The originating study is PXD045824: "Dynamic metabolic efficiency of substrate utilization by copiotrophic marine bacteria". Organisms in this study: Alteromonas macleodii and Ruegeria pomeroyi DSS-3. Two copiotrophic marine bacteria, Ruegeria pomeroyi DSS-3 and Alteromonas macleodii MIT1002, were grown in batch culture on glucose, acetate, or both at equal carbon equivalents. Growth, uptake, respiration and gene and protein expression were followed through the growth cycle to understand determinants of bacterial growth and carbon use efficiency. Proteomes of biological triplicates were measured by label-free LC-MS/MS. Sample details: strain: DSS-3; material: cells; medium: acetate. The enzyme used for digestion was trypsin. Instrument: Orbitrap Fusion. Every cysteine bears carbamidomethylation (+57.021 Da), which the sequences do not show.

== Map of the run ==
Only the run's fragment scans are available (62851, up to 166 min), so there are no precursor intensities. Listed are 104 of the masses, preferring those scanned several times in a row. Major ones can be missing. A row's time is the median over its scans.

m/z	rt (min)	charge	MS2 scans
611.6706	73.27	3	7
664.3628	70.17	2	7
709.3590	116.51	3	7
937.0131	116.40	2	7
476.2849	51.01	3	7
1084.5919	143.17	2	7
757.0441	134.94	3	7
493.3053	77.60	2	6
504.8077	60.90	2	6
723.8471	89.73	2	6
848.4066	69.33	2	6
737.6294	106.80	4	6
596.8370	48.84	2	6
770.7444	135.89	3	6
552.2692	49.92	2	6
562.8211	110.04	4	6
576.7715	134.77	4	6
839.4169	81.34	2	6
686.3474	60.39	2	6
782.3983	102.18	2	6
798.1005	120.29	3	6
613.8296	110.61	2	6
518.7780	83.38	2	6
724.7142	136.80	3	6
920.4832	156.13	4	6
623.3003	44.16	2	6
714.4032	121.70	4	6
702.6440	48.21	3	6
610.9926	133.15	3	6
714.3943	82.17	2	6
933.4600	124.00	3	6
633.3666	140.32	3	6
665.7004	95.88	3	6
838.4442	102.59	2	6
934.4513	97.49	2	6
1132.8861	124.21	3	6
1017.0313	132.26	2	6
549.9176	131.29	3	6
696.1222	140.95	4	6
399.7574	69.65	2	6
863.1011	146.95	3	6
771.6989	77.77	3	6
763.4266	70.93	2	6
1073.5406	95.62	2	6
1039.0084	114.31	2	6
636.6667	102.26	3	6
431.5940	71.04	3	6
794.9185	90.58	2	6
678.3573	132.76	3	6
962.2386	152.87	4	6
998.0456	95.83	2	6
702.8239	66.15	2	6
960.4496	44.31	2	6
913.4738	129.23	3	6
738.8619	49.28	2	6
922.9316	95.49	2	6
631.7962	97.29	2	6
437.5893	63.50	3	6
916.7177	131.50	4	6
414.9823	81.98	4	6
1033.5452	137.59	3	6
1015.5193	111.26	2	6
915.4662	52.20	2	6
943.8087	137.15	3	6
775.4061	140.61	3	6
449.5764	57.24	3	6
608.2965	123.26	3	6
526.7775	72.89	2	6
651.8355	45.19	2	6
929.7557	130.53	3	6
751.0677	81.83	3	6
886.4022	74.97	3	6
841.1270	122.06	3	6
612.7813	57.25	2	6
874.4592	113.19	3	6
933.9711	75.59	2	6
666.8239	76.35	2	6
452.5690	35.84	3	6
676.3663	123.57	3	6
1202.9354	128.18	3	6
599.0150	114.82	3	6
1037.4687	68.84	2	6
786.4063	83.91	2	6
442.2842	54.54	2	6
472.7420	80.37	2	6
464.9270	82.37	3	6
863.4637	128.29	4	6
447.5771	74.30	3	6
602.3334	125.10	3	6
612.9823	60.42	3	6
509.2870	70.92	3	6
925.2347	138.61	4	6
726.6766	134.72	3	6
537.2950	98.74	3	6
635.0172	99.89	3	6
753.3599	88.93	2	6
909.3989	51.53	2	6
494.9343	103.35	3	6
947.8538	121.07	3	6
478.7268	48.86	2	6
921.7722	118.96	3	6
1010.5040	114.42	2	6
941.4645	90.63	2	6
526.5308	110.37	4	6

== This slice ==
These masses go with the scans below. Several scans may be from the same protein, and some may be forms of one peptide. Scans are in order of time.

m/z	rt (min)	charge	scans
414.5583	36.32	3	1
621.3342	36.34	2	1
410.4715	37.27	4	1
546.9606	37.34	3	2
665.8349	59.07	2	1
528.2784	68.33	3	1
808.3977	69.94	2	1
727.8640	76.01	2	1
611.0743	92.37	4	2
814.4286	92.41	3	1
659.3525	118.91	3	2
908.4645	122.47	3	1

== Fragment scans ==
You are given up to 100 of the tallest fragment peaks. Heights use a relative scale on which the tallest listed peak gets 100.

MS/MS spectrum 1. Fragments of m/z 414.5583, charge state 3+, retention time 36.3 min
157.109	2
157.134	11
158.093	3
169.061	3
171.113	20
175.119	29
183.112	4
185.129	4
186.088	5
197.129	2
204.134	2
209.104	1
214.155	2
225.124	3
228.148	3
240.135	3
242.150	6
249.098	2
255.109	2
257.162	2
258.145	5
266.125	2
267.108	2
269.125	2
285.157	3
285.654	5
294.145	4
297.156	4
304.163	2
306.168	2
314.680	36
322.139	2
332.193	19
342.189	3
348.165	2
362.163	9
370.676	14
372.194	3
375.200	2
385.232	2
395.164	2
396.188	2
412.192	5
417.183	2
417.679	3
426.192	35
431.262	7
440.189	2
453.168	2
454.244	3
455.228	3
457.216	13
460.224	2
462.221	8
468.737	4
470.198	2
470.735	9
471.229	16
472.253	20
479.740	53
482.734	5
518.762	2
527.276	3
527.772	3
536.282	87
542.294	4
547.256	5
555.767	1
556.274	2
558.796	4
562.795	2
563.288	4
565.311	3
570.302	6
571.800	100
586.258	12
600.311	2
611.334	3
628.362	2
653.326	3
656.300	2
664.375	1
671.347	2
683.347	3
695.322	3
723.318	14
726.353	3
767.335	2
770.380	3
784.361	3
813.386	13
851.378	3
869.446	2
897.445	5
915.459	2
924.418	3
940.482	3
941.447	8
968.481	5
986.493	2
Best candidate: VAIQSDRPAER [0.99]
Matched peaks: 175.119: y1, 304.163: y2, 375.200: y3, 472.253: y4, 314.680: y5^2+, 372.194: y6^2+, 479.740: y8^2+, 536.282: y9^2+, 571.800: y10^2+, 171.113: b2, 157.109: y1-18, 158.093: y1-17, 454.244: y4-18, 455.228: y4-17, 306.168: y5-17^2+, 726.353: y6-17, 813.386: y7-17, 941.447: y8-17, 470.735: y8-18^2+, 471.229: y8-17^2+, 527.276: y9-18^2+, 527.772: y9-17^2+, 562.795: y10-18^2+, 563.288: y10-17^2+, 157.134: internal AI-28, 185.129: internal AI, 214.155: internal IQ-28, 242.150: internal IQ
Another precursor seems to contribute: RANDEHQIEQVGQK (4+), giving 228.148: b2, 332.193: y3, 342.189: b3, 431.262: y4, 457.216: b4, 586.258: b5, 723.318: b6, 851.378: b7

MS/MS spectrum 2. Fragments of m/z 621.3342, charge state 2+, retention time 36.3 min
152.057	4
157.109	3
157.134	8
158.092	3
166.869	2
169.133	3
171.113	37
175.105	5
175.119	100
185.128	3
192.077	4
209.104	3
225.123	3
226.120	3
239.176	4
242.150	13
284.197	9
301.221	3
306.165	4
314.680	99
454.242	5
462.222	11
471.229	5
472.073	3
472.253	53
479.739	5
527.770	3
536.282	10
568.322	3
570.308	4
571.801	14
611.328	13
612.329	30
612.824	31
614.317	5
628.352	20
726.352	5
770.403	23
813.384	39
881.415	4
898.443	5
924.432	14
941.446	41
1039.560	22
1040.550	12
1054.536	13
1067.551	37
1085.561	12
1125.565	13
The same neutral mass as scan 1, in a different charge state and at about the same time. Recurring here: that scan's b2, y1, y4, y5^2+, y8^2+, y9^2+ and y10^2+.
Best candidate: VAIQSDRPAER [0.99]
Matched peaks: 175.119: y1, 472.253: y4, 628.352: y5, 314.680: y5^2+, 479.739: y8^2+, 536.282: y9^2+, 571.801: y10^2+, 171.113: b2, 284.197: b3, 614.317: b6, 1067.551: b10, 157.109: y1-18, 158.092: y1-17, 454.242: y4-18, 611.328: y5-17, 306.165: y5-17^2+, 726.352: y6-17, 813.384: y7-17, 941.446: y8-17, 471.229: y8-17^2+, 1054.536: y9-17, 527.770: y9-17^2+, 1125.565: y10-17, 1039.560: a10, 612.329: precursor-18^2+, 612.824: precursor-17^2+, 157.134: internal AI-28, 185.128: internal AI, 242.150: internal IQ

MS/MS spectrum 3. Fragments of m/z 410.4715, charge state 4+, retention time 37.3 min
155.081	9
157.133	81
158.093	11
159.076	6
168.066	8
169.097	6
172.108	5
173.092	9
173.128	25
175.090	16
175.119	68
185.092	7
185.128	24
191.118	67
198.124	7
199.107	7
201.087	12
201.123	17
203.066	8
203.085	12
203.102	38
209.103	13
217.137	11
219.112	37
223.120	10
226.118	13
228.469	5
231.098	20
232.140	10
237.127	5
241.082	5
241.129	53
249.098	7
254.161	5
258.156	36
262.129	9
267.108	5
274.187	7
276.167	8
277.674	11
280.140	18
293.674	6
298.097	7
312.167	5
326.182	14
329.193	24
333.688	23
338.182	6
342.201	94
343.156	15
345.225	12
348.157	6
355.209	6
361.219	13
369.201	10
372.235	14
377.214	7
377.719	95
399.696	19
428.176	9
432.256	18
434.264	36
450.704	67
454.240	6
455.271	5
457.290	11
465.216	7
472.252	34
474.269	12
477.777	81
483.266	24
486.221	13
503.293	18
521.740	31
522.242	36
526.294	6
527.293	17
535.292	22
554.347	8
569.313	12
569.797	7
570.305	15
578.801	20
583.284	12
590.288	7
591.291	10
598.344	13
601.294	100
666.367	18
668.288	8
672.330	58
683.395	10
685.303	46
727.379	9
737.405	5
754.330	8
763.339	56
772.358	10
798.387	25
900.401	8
Best candidate: TRPQSDSLAPTRPGR [0.99]
Matched peaks: 175.119: y1, 232.140: y2, 329.193: y3, 293.674: y5^2+, 683.395: y6, 342.201: y6^2+, 228.469: y6^3+, 377.719: y7^2+, 434.264: y8^2+, 477.777: y9^2+, 535.292: y10^2+, 578.801: y11^2+, 258.156: b2, 355.209: b3, 483.266: b4, 570.305: b5, 772.358: b7, 158.093: y1-17, 312.167: y3-17, 569.313: y5-17, 666.367: y6-17, 333.688: y6-17^2+, 737.405: y7-17, 569.797: y11-18^2+, 241.129: b2-17, 338.182: b3-17, 455.271: a4, 428.176: internal PQSD

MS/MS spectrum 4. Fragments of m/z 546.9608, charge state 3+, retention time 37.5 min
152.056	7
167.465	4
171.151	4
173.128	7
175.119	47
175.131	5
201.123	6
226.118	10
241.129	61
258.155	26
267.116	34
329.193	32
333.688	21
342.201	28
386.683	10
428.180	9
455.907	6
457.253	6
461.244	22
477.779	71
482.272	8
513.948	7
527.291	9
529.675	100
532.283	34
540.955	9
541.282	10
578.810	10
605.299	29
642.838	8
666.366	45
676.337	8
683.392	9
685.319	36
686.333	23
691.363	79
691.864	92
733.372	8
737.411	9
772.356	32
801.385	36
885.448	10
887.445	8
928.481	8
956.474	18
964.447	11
The same neutral mass as scan 3, at another charge and at about the same time. Recurring here: that scan's b2, b7, y1, y3, y6, y6^2+, y9^2+ and y11^2+.
Best candidate: TRPQSDSLAPTRPGR [0.99]
Matched peaks: 175.119: y1, 329.193: y3, 683.392: y6, 342.201: y6^2+, 477.779: y9^2+, 578.810: y11^2+, 642.838: y12^2+, 691.363: y13^2+, 461.244: y13^3+, 258.155: b2, 685.319: b6, 772.356: b7, 386.683: b7^2+, 885.448: b8, 956.474: b9, 666.366: y6-17, 333.688: y6-17^2+, 737.411: y7-17, 241.129: b2-17, 928.481: a9, 540.955: precursor-18^3+, 541.282: precursor-17^3+, 173.128: internal SL-28, 201.123: internal SL, 226.118: internal PQ, 428.180: internal PQSD, 691.864: y13^2+ M+1

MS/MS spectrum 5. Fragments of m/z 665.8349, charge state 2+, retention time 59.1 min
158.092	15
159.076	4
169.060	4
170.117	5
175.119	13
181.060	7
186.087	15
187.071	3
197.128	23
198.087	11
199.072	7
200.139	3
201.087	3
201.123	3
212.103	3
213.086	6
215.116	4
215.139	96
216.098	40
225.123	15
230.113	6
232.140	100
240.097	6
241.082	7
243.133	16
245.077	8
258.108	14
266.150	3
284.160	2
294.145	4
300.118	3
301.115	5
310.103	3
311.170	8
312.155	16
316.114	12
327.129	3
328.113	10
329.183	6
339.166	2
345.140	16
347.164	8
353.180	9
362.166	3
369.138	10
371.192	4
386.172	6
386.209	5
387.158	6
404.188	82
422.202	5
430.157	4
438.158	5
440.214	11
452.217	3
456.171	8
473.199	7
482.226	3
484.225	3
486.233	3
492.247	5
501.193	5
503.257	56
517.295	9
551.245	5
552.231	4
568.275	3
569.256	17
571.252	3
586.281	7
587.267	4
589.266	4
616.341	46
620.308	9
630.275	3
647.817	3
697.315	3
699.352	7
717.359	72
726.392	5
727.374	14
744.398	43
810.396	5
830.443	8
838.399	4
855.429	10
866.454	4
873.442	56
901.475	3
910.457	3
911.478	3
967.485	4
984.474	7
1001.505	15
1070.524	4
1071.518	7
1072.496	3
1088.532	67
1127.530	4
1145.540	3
Best candidate: EISQEQLVGDGR [0.99]
Matched peaks: 175.119: y1, 232.140: y2, 347.164: y3, 404.188: y4, 503.257: y5, 616.341: y6, 744.398: y7, 873.442: y8, 1001.505: y9, 1088.532: y10, 243.133: b2, 587.267: b5, 158.092: y1-17, 215.116: y2-17, 387.158: y4-17, 486.233: y5-17, 726.392: y7-18, 727.374: y7-17, 855.429: y8-18, 984.474: y9-17, 492.247: y9-18^2+, 1070.524: y10-18, 225.123: b2-18, 312.155: b3-18, 440.214: b4-18, 569.256: b5-18, 697.315: b6-18, 810.396: b7-18, 910.457: b8-17, 215.139: a2, 198.087: internal SQ-18, 201.123: internal IS, 216.098: internal SQ, 230.113: internal QE-28, 240.097: internal QE-18, 258.108: internal QE, 311.170: internal ISQ-18, 327.129: internal SQE-18, 329.183: internal ISQ, 345.140: internal SQE, 353.180: internal EQL-18, 371.192: internal EQL, 473.199: internal SQEQ

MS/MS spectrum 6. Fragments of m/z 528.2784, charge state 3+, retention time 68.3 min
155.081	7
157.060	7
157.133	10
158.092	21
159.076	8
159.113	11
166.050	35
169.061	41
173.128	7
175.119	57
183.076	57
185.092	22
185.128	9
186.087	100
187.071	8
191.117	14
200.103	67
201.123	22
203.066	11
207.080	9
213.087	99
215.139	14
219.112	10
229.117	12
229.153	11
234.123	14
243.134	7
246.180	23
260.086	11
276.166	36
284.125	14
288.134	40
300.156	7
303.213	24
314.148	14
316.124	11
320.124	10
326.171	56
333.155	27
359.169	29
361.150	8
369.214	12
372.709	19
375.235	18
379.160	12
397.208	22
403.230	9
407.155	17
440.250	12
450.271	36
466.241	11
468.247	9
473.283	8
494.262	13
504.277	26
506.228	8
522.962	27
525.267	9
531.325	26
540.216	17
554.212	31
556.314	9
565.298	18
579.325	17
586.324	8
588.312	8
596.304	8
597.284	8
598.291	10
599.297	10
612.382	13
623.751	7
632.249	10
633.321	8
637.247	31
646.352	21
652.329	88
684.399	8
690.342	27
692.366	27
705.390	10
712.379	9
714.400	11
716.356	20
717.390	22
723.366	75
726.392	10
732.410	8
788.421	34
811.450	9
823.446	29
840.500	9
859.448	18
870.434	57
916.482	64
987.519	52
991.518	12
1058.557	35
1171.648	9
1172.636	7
Best candidate: AQPDLAAGAAADLDRK [0.99]
Matched peaks: 303.213: y2, 531.325: y4, 646.352: y5, 717.390: y6, 788.421: y7, 916.482: y9, 987.519: y10, 494.262: y10^2+, 1058.557: y11, 1171.648: y12, 586.324: y12^2+, 692.366: y14^2+, 200.103: b2, 525.267: b5, 596.304: b6, 183.076: b2-17, 300.156: internal DLA, 326.171: internal PDL, 397.208: internal PDLA, 468.247: internal PDLAA
Another precursor seems to contribute: ANFASDGFVK (2+), giving 186.087: b2, 246.180: y2, 333.155: b3, 450.271: y4, 565.298: y5, 652.329: y6, 723.366: y7, 870.434: y8

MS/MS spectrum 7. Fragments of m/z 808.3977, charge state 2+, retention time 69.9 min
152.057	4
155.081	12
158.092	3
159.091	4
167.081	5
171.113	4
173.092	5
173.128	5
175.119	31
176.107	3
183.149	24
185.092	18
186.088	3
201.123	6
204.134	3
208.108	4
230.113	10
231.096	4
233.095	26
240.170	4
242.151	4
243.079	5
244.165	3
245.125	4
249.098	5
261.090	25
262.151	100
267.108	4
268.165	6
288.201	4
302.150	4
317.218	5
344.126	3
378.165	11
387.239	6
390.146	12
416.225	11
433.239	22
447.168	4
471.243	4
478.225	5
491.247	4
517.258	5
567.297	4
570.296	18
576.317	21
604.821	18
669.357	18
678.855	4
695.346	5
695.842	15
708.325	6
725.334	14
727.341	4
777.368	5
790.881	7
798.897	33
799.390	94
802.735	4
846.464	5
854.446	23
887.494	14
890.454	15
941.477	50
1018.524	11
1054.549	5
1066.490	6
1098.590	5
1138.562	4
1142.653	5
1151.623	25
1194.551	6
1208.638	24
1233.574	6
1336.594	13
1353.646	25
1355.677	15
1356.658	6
Best candidate: QPRPMDLVAETDSR with an M+1 precursor [0.99]
Matched peaks: 175.119: y1, 262.151: y2, 478.225: y4, 777.368: y7, 890.454: y8, 1233.574: y11, 695.346: y12^2+, 725.334: b6, 1353.646: b12, 158.092: y1-17, 245.125: y2-17, 208.108: b2-18, 798.897: precursor-18^2+, 799.390: precursor-17^2+, 344.126: internal PMD, 695.842: y12^2+ M+1

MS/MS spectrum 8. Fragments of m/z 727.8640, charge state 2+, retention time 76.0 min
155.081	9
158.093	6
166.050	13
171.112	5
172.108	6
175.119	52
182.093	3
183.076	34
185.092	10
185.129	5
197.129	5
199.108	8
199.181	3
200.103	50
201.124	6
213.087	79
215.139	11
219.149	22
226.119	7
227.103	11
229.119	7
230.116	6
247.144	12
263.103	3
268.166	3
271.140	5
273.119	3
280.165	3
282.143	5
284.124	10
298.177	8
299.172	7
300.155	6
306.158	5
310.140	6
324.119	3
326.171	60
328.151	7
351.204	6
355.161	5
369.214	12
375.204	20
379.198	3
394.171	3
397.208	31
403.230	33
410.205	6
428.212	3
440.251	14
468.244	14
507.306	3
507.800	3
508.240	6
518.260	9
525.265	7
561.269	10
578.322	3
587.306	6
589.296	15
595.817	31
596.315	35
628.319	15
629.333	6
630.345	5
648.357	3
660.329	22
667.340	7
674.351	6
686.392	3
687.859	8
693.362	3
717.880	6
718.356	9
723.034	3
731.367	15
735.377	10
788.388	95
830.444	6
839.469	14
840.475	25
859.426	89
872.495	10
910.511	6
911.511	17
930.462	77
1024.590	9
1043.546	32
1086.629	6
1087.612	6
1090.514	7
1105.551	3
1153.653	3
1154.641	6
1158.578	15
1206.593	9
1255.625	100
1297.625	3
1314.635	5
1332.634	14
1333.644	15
Compared with scan 6, this peptide measures about 128.10 Da lighter. Recurring here: that scan's b2 and b5. Shifted by that mass: that scan's y2 to 175.119 (y1 here), y4 to 403.230 (y3 here), y5 to 518.260 (y4 here), y6 to 589.296 (y5 here), y7 to 660.329 (y6 here).
Best candidate: AQPDLAAGAAADLDR [0.99]
Matched peaks: 175.119: y1, 403.230: y3, 518.260: y4, 589.296: y5, 660.329: y6, 731.367: y7, 788.388: y8, 859.426: y9, 930.462: y10, 1043.546: y11, 1158.578: y12, 1255.625: y13, 628.319: y13^2+, 200.103: b2, 525.265: b5, 667.340: b7, 158.093: y1-17, 273.119: y2-17, 182.093: b2-18, 183.076: b2-17, 394.171: b4-18, 508.240: b5-17, 172.108: a2, 185.092: internal PD-28, 185.129: internal LA, 201.124: internal DL-28, 213.087: internal PD, 226.119: internal QP, 229.119: internal DL, 271.140: internal AAGA, 300.155: internal DLA, 326.171: internal PDL, 397.208: internal PDLA, 468.244: internal PDLAA
Another precursor seems to contribute: VFTSSTGVIGEPMK (2+), giving 247.144: b2, 375.204: y3, 561.269: y5, 674.351: y6, 830.444: y8, 1105.551: y11

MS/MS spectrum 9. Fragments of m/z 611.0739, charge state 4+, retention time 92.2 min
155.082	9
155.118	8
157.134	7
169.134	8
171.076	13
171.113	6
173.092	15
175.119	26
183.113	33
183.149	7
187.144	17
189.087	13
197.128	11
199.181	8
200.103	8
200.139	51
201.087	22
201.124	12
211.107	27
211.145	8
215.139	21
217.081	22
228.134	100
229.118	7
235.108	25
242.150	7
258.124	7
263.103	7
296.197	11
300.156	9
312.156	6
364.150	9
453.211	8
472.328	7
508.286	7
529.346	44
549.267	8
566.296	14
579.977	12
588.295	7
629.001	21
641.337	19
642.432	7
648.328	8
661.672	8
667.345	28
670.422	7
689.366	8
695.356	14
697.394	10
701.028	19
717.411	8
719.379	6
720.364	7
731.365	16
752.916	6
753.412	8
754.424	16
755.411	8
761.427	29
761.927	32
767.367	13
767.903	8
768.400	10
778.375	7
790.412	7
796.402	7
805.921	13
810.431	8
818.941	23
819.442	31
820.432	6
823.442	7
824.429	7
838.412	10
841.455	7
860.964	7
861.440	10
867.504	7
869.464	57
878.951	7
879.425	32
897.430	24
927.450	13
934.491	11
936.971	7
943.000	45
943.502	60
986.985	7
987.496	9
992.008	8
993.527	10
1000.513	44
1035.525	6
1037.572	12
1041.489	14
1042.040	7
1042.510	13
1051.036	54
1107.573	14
Best candidate: INITDFTDQSLRPVPRPENTK [0.99]
Matched peaks: 588.295: y5, 841.455: y7, 1037.572: y9, 697.394: y12^2+, 761.427: y13^2+, 818.941: y14^2+, 869.464: y15^2+, 579.977: y15^3+, 943.000: y16^2+, 629.001: y16^3+, 1000.513: y17^2+, 667.345: y17^3+, 1051.036: y18^2+, 701.028: y18^3+, 1107.573: y19^2+, 228.134: b2, 173.092: y3-17^2+, 823.442: y7-18, 824.429: y7-17, 752.916: y13-17^2+, 810.431: y14-17^2+, 934.491: y16-17^2+, 992.008: y17-17^2+, 1042.040: y18-18^2+, 211.107: b2-17, 200.139: a2, 169.134: internal PV-28, 183.113: internal SL-18, 187.144: internal IT-28, 189.087: internal TD-28, 197.128: internal PV, 201.124: internal SL, 215.139: internal IT, 217.081: internal TD, 235.108: internal DF-28, 263.103: internal DF, 364.150: internal TDF, 753.412: y13-17^2+ M+1, 761.927: y13^2+ M+1, 819.442: y14^2+ M+1, 943.502: y16^2+ M+1

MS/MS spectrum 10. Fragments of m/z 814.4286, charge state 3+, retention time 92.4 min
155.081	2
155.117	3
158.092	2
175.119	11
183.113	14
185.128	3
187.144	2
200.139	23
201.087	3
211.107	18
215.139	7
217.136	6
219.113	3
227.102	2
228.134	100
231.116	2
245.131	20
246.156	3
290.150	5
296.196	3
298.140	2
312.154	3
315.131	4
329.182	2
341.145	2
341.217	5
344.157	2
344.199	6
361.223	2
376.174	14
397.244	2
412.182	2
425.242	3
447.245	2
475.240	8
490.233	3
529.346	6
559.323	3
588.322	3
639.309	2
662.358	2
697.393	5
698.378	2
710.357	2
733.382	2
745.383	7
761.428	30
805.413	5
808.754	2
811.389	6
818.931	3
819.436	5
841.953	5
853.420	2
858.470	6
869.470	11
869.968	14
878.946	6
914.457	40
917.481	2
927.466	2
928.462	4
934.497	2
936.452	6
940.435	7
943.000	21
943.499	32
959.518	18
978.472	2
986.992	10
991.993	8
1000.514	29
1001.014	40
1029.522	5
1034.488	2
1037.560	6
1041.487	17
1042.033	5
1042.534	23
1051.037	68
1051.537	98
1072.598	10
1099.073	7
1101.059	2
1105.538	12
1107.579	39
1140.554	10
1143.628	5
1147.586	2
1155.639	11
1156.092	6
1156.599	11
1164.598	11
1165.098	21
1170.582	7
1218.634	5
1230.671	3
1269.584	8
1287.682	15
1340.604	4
The same neutral mass as scan 9, at another charge and at about the same time. The peaks in common include that scan's y12^2+, y13^2+, y14^2+, y15^2+, y16^2+, y17^2+, y18^2+ and y19^2+.
Best candidate: INITDFTDQSLRPVPRPENTK [0.99]
Matched peaks: 1037.560: y9, 697.393: y12^2+, 761.428: y13^2+, 818.931: y14^2+, 869.470: y15^2+, 943.000: y16^2+, 1000.514: y17^2+, 1051.037: y18^2+, 1107.579: y19^2+, 1164.598: y20^2+, 228.134: b2, 341.217: b3, 805.413: b7, 934.497: y16-17^2+, 991.993: y17-17^2+, 1042.033: y18-18^2+, 1042.534: y18-17^2+, 1099.073: y19-17^2+, 1156.092: y20-17^2+, 211.107: b2-17, 425.242: b4-17, 200.139: a2, 808.754: precursor-17^3+, 187.144: internal IT-28, 215.139: internal IT, 227.102: internal PE, 329.182: internal NIT, 819.436: y14^2+ M+1, 869.968: y15^2+ M+1, 943.499: y16^2+ M+1, 1001.014: y17^2+ M+1, 1051.537: y18^2+ M+1, 1156.599: y20-17^2+ M+1, 1165.098: y20^2+ M+1
Another precursor seems to contribute: GGPEAIGMFEQPAAVR (2+), giving 175.119: y1, 341.145: b4, 412.182: b5, 917.481: y8, 1218.634: y11

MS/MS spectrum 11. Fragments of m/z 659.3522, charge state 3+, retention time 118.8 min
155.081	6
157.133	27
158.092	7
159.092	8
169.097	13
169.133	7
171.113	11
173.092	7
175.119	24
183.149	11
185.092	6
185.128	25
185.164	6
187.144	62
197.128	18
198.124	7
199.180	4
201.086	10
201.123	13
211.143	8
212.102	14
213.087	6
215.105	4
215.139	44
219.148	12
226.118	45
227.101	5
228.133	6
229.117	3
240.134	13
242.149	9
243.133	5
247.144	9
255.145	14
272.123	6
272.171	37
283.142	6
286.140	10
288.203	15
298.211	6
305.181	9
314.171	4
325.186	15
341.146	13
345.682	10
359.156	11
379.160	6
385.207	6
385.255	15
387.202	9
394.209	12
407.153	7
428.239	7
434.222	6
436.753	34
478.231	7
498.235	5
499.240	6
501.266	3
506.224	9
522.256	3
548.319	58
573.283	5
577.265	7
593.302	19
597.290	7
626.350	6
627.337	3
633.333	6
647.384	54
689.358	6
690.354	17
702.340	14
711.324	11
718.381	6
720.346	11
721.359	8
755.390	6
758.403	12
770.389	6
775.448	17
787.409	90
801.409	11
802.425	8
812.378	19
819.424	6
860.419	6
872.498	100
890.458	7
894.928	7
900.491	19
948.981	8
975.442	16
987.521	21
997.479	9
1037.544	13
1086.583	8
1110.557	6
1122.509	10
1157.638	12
Best candidate: TLVGSDFVAVDPQVYIPR [0.99]
Matched peaks: 175.119: y1, 272.171: y2, 385.255: y3, 548.319: y4, 647.384: y5, 775.448: y6, 872.498: y7, 436.753: y7^2+, 987.521: y8, 1086.583: y9, 1157.638: y10, 215.139: b2, 573.283: b6, 720.346: b7, 819.424: b8, 890.458: b9, 158.092: y1-17, 255.145: y2-17, 428.239: y7-17^2+, 197.128: b2-18, 702.340: b7-18, 801.409: b8-18, 187.144: a2, 171.113: internal VA, 183.149: internal IP-28, 185.092: internal DP-28, 198.124: internal PQ-28, 211.143: internal IP, 213.087: internal DP, 219.148: internal FV-28, 226.118: internal PQ, 228.133: internal QV, 247.144: internal FV, 286.140: internal AVD, 325.186: internal PQV, 341.146: internal DPQ, 359.156: internal VGSD, 385.207: internal VAVD, 407.153: internal GSDF
Another precursor seems to contribute: ALLAEAGLPNGFETTLHLPPPSYAR (4+), giving 185.128: b2, 298.211: b3, 593.302: y5, 626.350: b7, 690.354: y6, 787.409: y7, 900.491: y8, 1037.544: y9

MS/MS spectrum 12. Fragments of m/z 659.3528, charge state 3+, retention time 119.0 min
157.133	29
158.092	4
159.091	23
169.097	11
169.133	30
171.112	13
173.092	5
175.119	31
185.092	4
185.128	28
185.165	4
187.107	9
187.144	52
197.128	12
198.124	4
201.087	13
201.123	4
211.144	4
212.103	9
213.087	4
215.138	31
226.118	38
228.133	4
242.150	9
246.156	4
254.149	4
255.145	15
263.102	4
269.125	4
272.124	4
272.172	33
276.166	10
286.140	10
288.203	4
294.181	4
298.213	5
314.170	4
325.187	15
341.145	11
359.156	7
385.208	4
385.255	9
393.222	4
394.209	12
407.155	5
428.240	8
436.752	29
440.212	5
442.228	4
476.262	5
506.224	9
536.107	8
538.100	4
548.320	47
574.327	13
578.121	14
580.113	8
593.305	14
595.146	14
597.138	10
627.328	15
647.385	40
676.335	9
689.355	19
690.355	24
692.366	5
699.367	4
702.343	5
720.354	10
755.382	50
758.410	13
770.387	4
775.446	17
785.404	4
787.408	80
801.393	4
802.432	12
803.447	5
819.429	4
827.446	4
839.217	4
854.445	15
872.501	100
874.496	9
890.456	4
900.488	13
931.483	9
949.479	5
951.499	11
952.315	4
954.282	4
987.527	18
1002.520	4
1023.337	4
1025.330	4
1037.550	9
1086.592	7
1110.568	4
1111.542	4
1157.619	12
The same precursor as scan 11 and at about the same time. Shared peaks include that scan's y4, y5, y6, y7, y7^2+, y8, y9 and y10.
Best candidate: TLVGSDFVAVDPQVYIPR [0.99]
Matched peaks: 175.119: y1, 272.172: y2, 385.255: y3, 548.320: y4, 647.385: y5, 775.446: y6, 872.501: y7, 436.752: y7^2+, 987.527: y8, 1086.592: y9, 1157.619: y10, 215.138: b2, 720.354: b7, 819.429: b8, 890.456: b9, 158.092: y1-17, 255.145: y2-17, 428.240: y7-17^2+, 197.128: b2-18, 702.343: b7-18, 187.144: a2, 286.140: internal AVD, 325.187: internal PQV, 341.145: internal DPQ, 359.156: internal VGSD, 385.208: internal VAVD, 407.155: internal GSDF, 440.212: internal VDPQ
Another precursor seems to contribute: ALLAEAGLPNGFETTLHLPPPSYAR (4+), giving 185.128: b2, 246.156: y2, 298.213: b3, 593.305: y5, 690.355: y6, 787.408: y7, 900.488: y8, 1037.550: y9

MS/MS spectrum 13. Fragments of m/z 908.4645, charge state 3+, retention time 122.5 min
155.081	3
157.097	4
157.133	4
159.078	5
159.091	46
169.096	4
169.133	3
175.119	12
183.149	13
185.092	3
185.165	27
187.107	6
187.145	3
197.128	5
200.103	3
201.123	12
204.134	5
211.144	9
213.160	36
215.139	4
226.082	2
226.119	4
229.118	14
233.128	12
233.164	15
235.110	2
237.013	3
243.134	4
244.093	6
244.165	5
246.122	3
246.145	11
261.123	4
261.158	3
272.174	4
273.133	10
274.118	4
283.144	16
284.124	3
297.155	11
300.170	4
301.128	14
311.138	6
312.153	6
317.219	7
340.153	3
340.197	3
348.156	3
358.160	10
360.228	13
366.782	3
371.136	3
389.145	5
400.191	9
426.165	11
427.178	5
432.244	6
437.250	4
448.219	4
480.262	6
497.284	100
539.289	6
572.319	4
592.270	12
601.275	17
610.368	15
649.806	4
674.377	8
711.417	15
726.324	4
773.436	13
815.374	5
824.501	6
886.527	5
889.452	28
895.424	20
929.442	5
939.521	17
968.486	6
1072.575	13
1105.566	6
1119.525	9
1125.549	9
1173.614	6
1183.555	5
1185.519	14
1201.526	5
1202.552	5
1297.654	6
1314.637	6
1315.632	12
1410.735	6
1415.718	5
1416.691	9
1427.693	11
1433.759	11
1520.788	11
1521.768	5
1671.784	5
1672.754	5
Best candidate: DVTVRDQDGNTILEDIDLTIPPGAR [0.90]
Matched peaks: 175.119: y1, 497.284: y5, 610.368: y6, 711.417: y7, 824.501: y8, 939.521: y9, 929.442: b8, 1201.526: b11, 601.275: b11^2+, 1314.637: b12, 1427.693: b13, 1671.784: b15, 480.262: y5-17, 1183.555: b11-18, 592.270: b11-18^2+, 1105.566: b20-17^2+, 187.107: a2, 226.119: internal PGA, 340.153: internal LED-18, 358.160: internal LED

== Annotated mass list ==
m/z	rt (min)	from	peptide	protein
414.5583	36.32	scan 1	VAIQSDRPAER	ABC transporter, permease protein (Q5LLV6)
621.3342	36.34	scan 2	VAIQSDRPAER	ABC transporter, permease protein (Q5LLV6)
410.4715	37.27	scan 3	TRPQSDSLAPTRPGR	ABC transporter, permease protein (Q5LLV6)
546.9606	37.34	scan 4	TRPQSDSLAPTRPGR	ABC transporter, permease protein (Q5LLV6)
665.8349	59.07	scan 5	EISQEQLVGDGR	ABC transporter, permease protein (Q5LLV6)
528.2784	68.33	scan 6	AQPDLAAGAAADLDRK	ABC transporter, permease protein (Q5LLV6)
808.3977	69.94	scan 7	QPRPMDLVAETDSR with an M+1 precursor	ABC transporter, permease protein (Q5LLV6)
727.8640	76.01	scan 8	AQPDLAAGAAADLDR	ABC transporter, permease protein (Q5LLV6)
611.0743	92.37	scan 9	INITDFTDQSLRPVPRPENTK	ABC transporter, permease protein (Q5LLV6)
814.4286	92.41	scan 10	INITDFTDQSLRPVPRPENTK	ABC transporter, permease protein (Q5LLV6)
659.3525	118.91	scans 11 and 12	TLVGSDFVAVDPQVYIPR	ABC transporter, permease protein (Q5LLV6)
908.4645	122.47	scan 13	DVTVRDQDGNTILEDIDLTIPPGAR	ABC transporter, permease protein (Q5LLV6)

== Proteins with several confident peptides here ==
- Scans 1, 2, 3, 4, 5, 6, 7, 8, 9, 10, 11, 12 and 13: 9 peptides of ABC transporter, permease protein (SPO3815, Q5LLV6). These scans cover residues 354-389, 450-464, 581-592, 704-721, 858-873, 959-972 and 1015-1035 of its 1039 residues.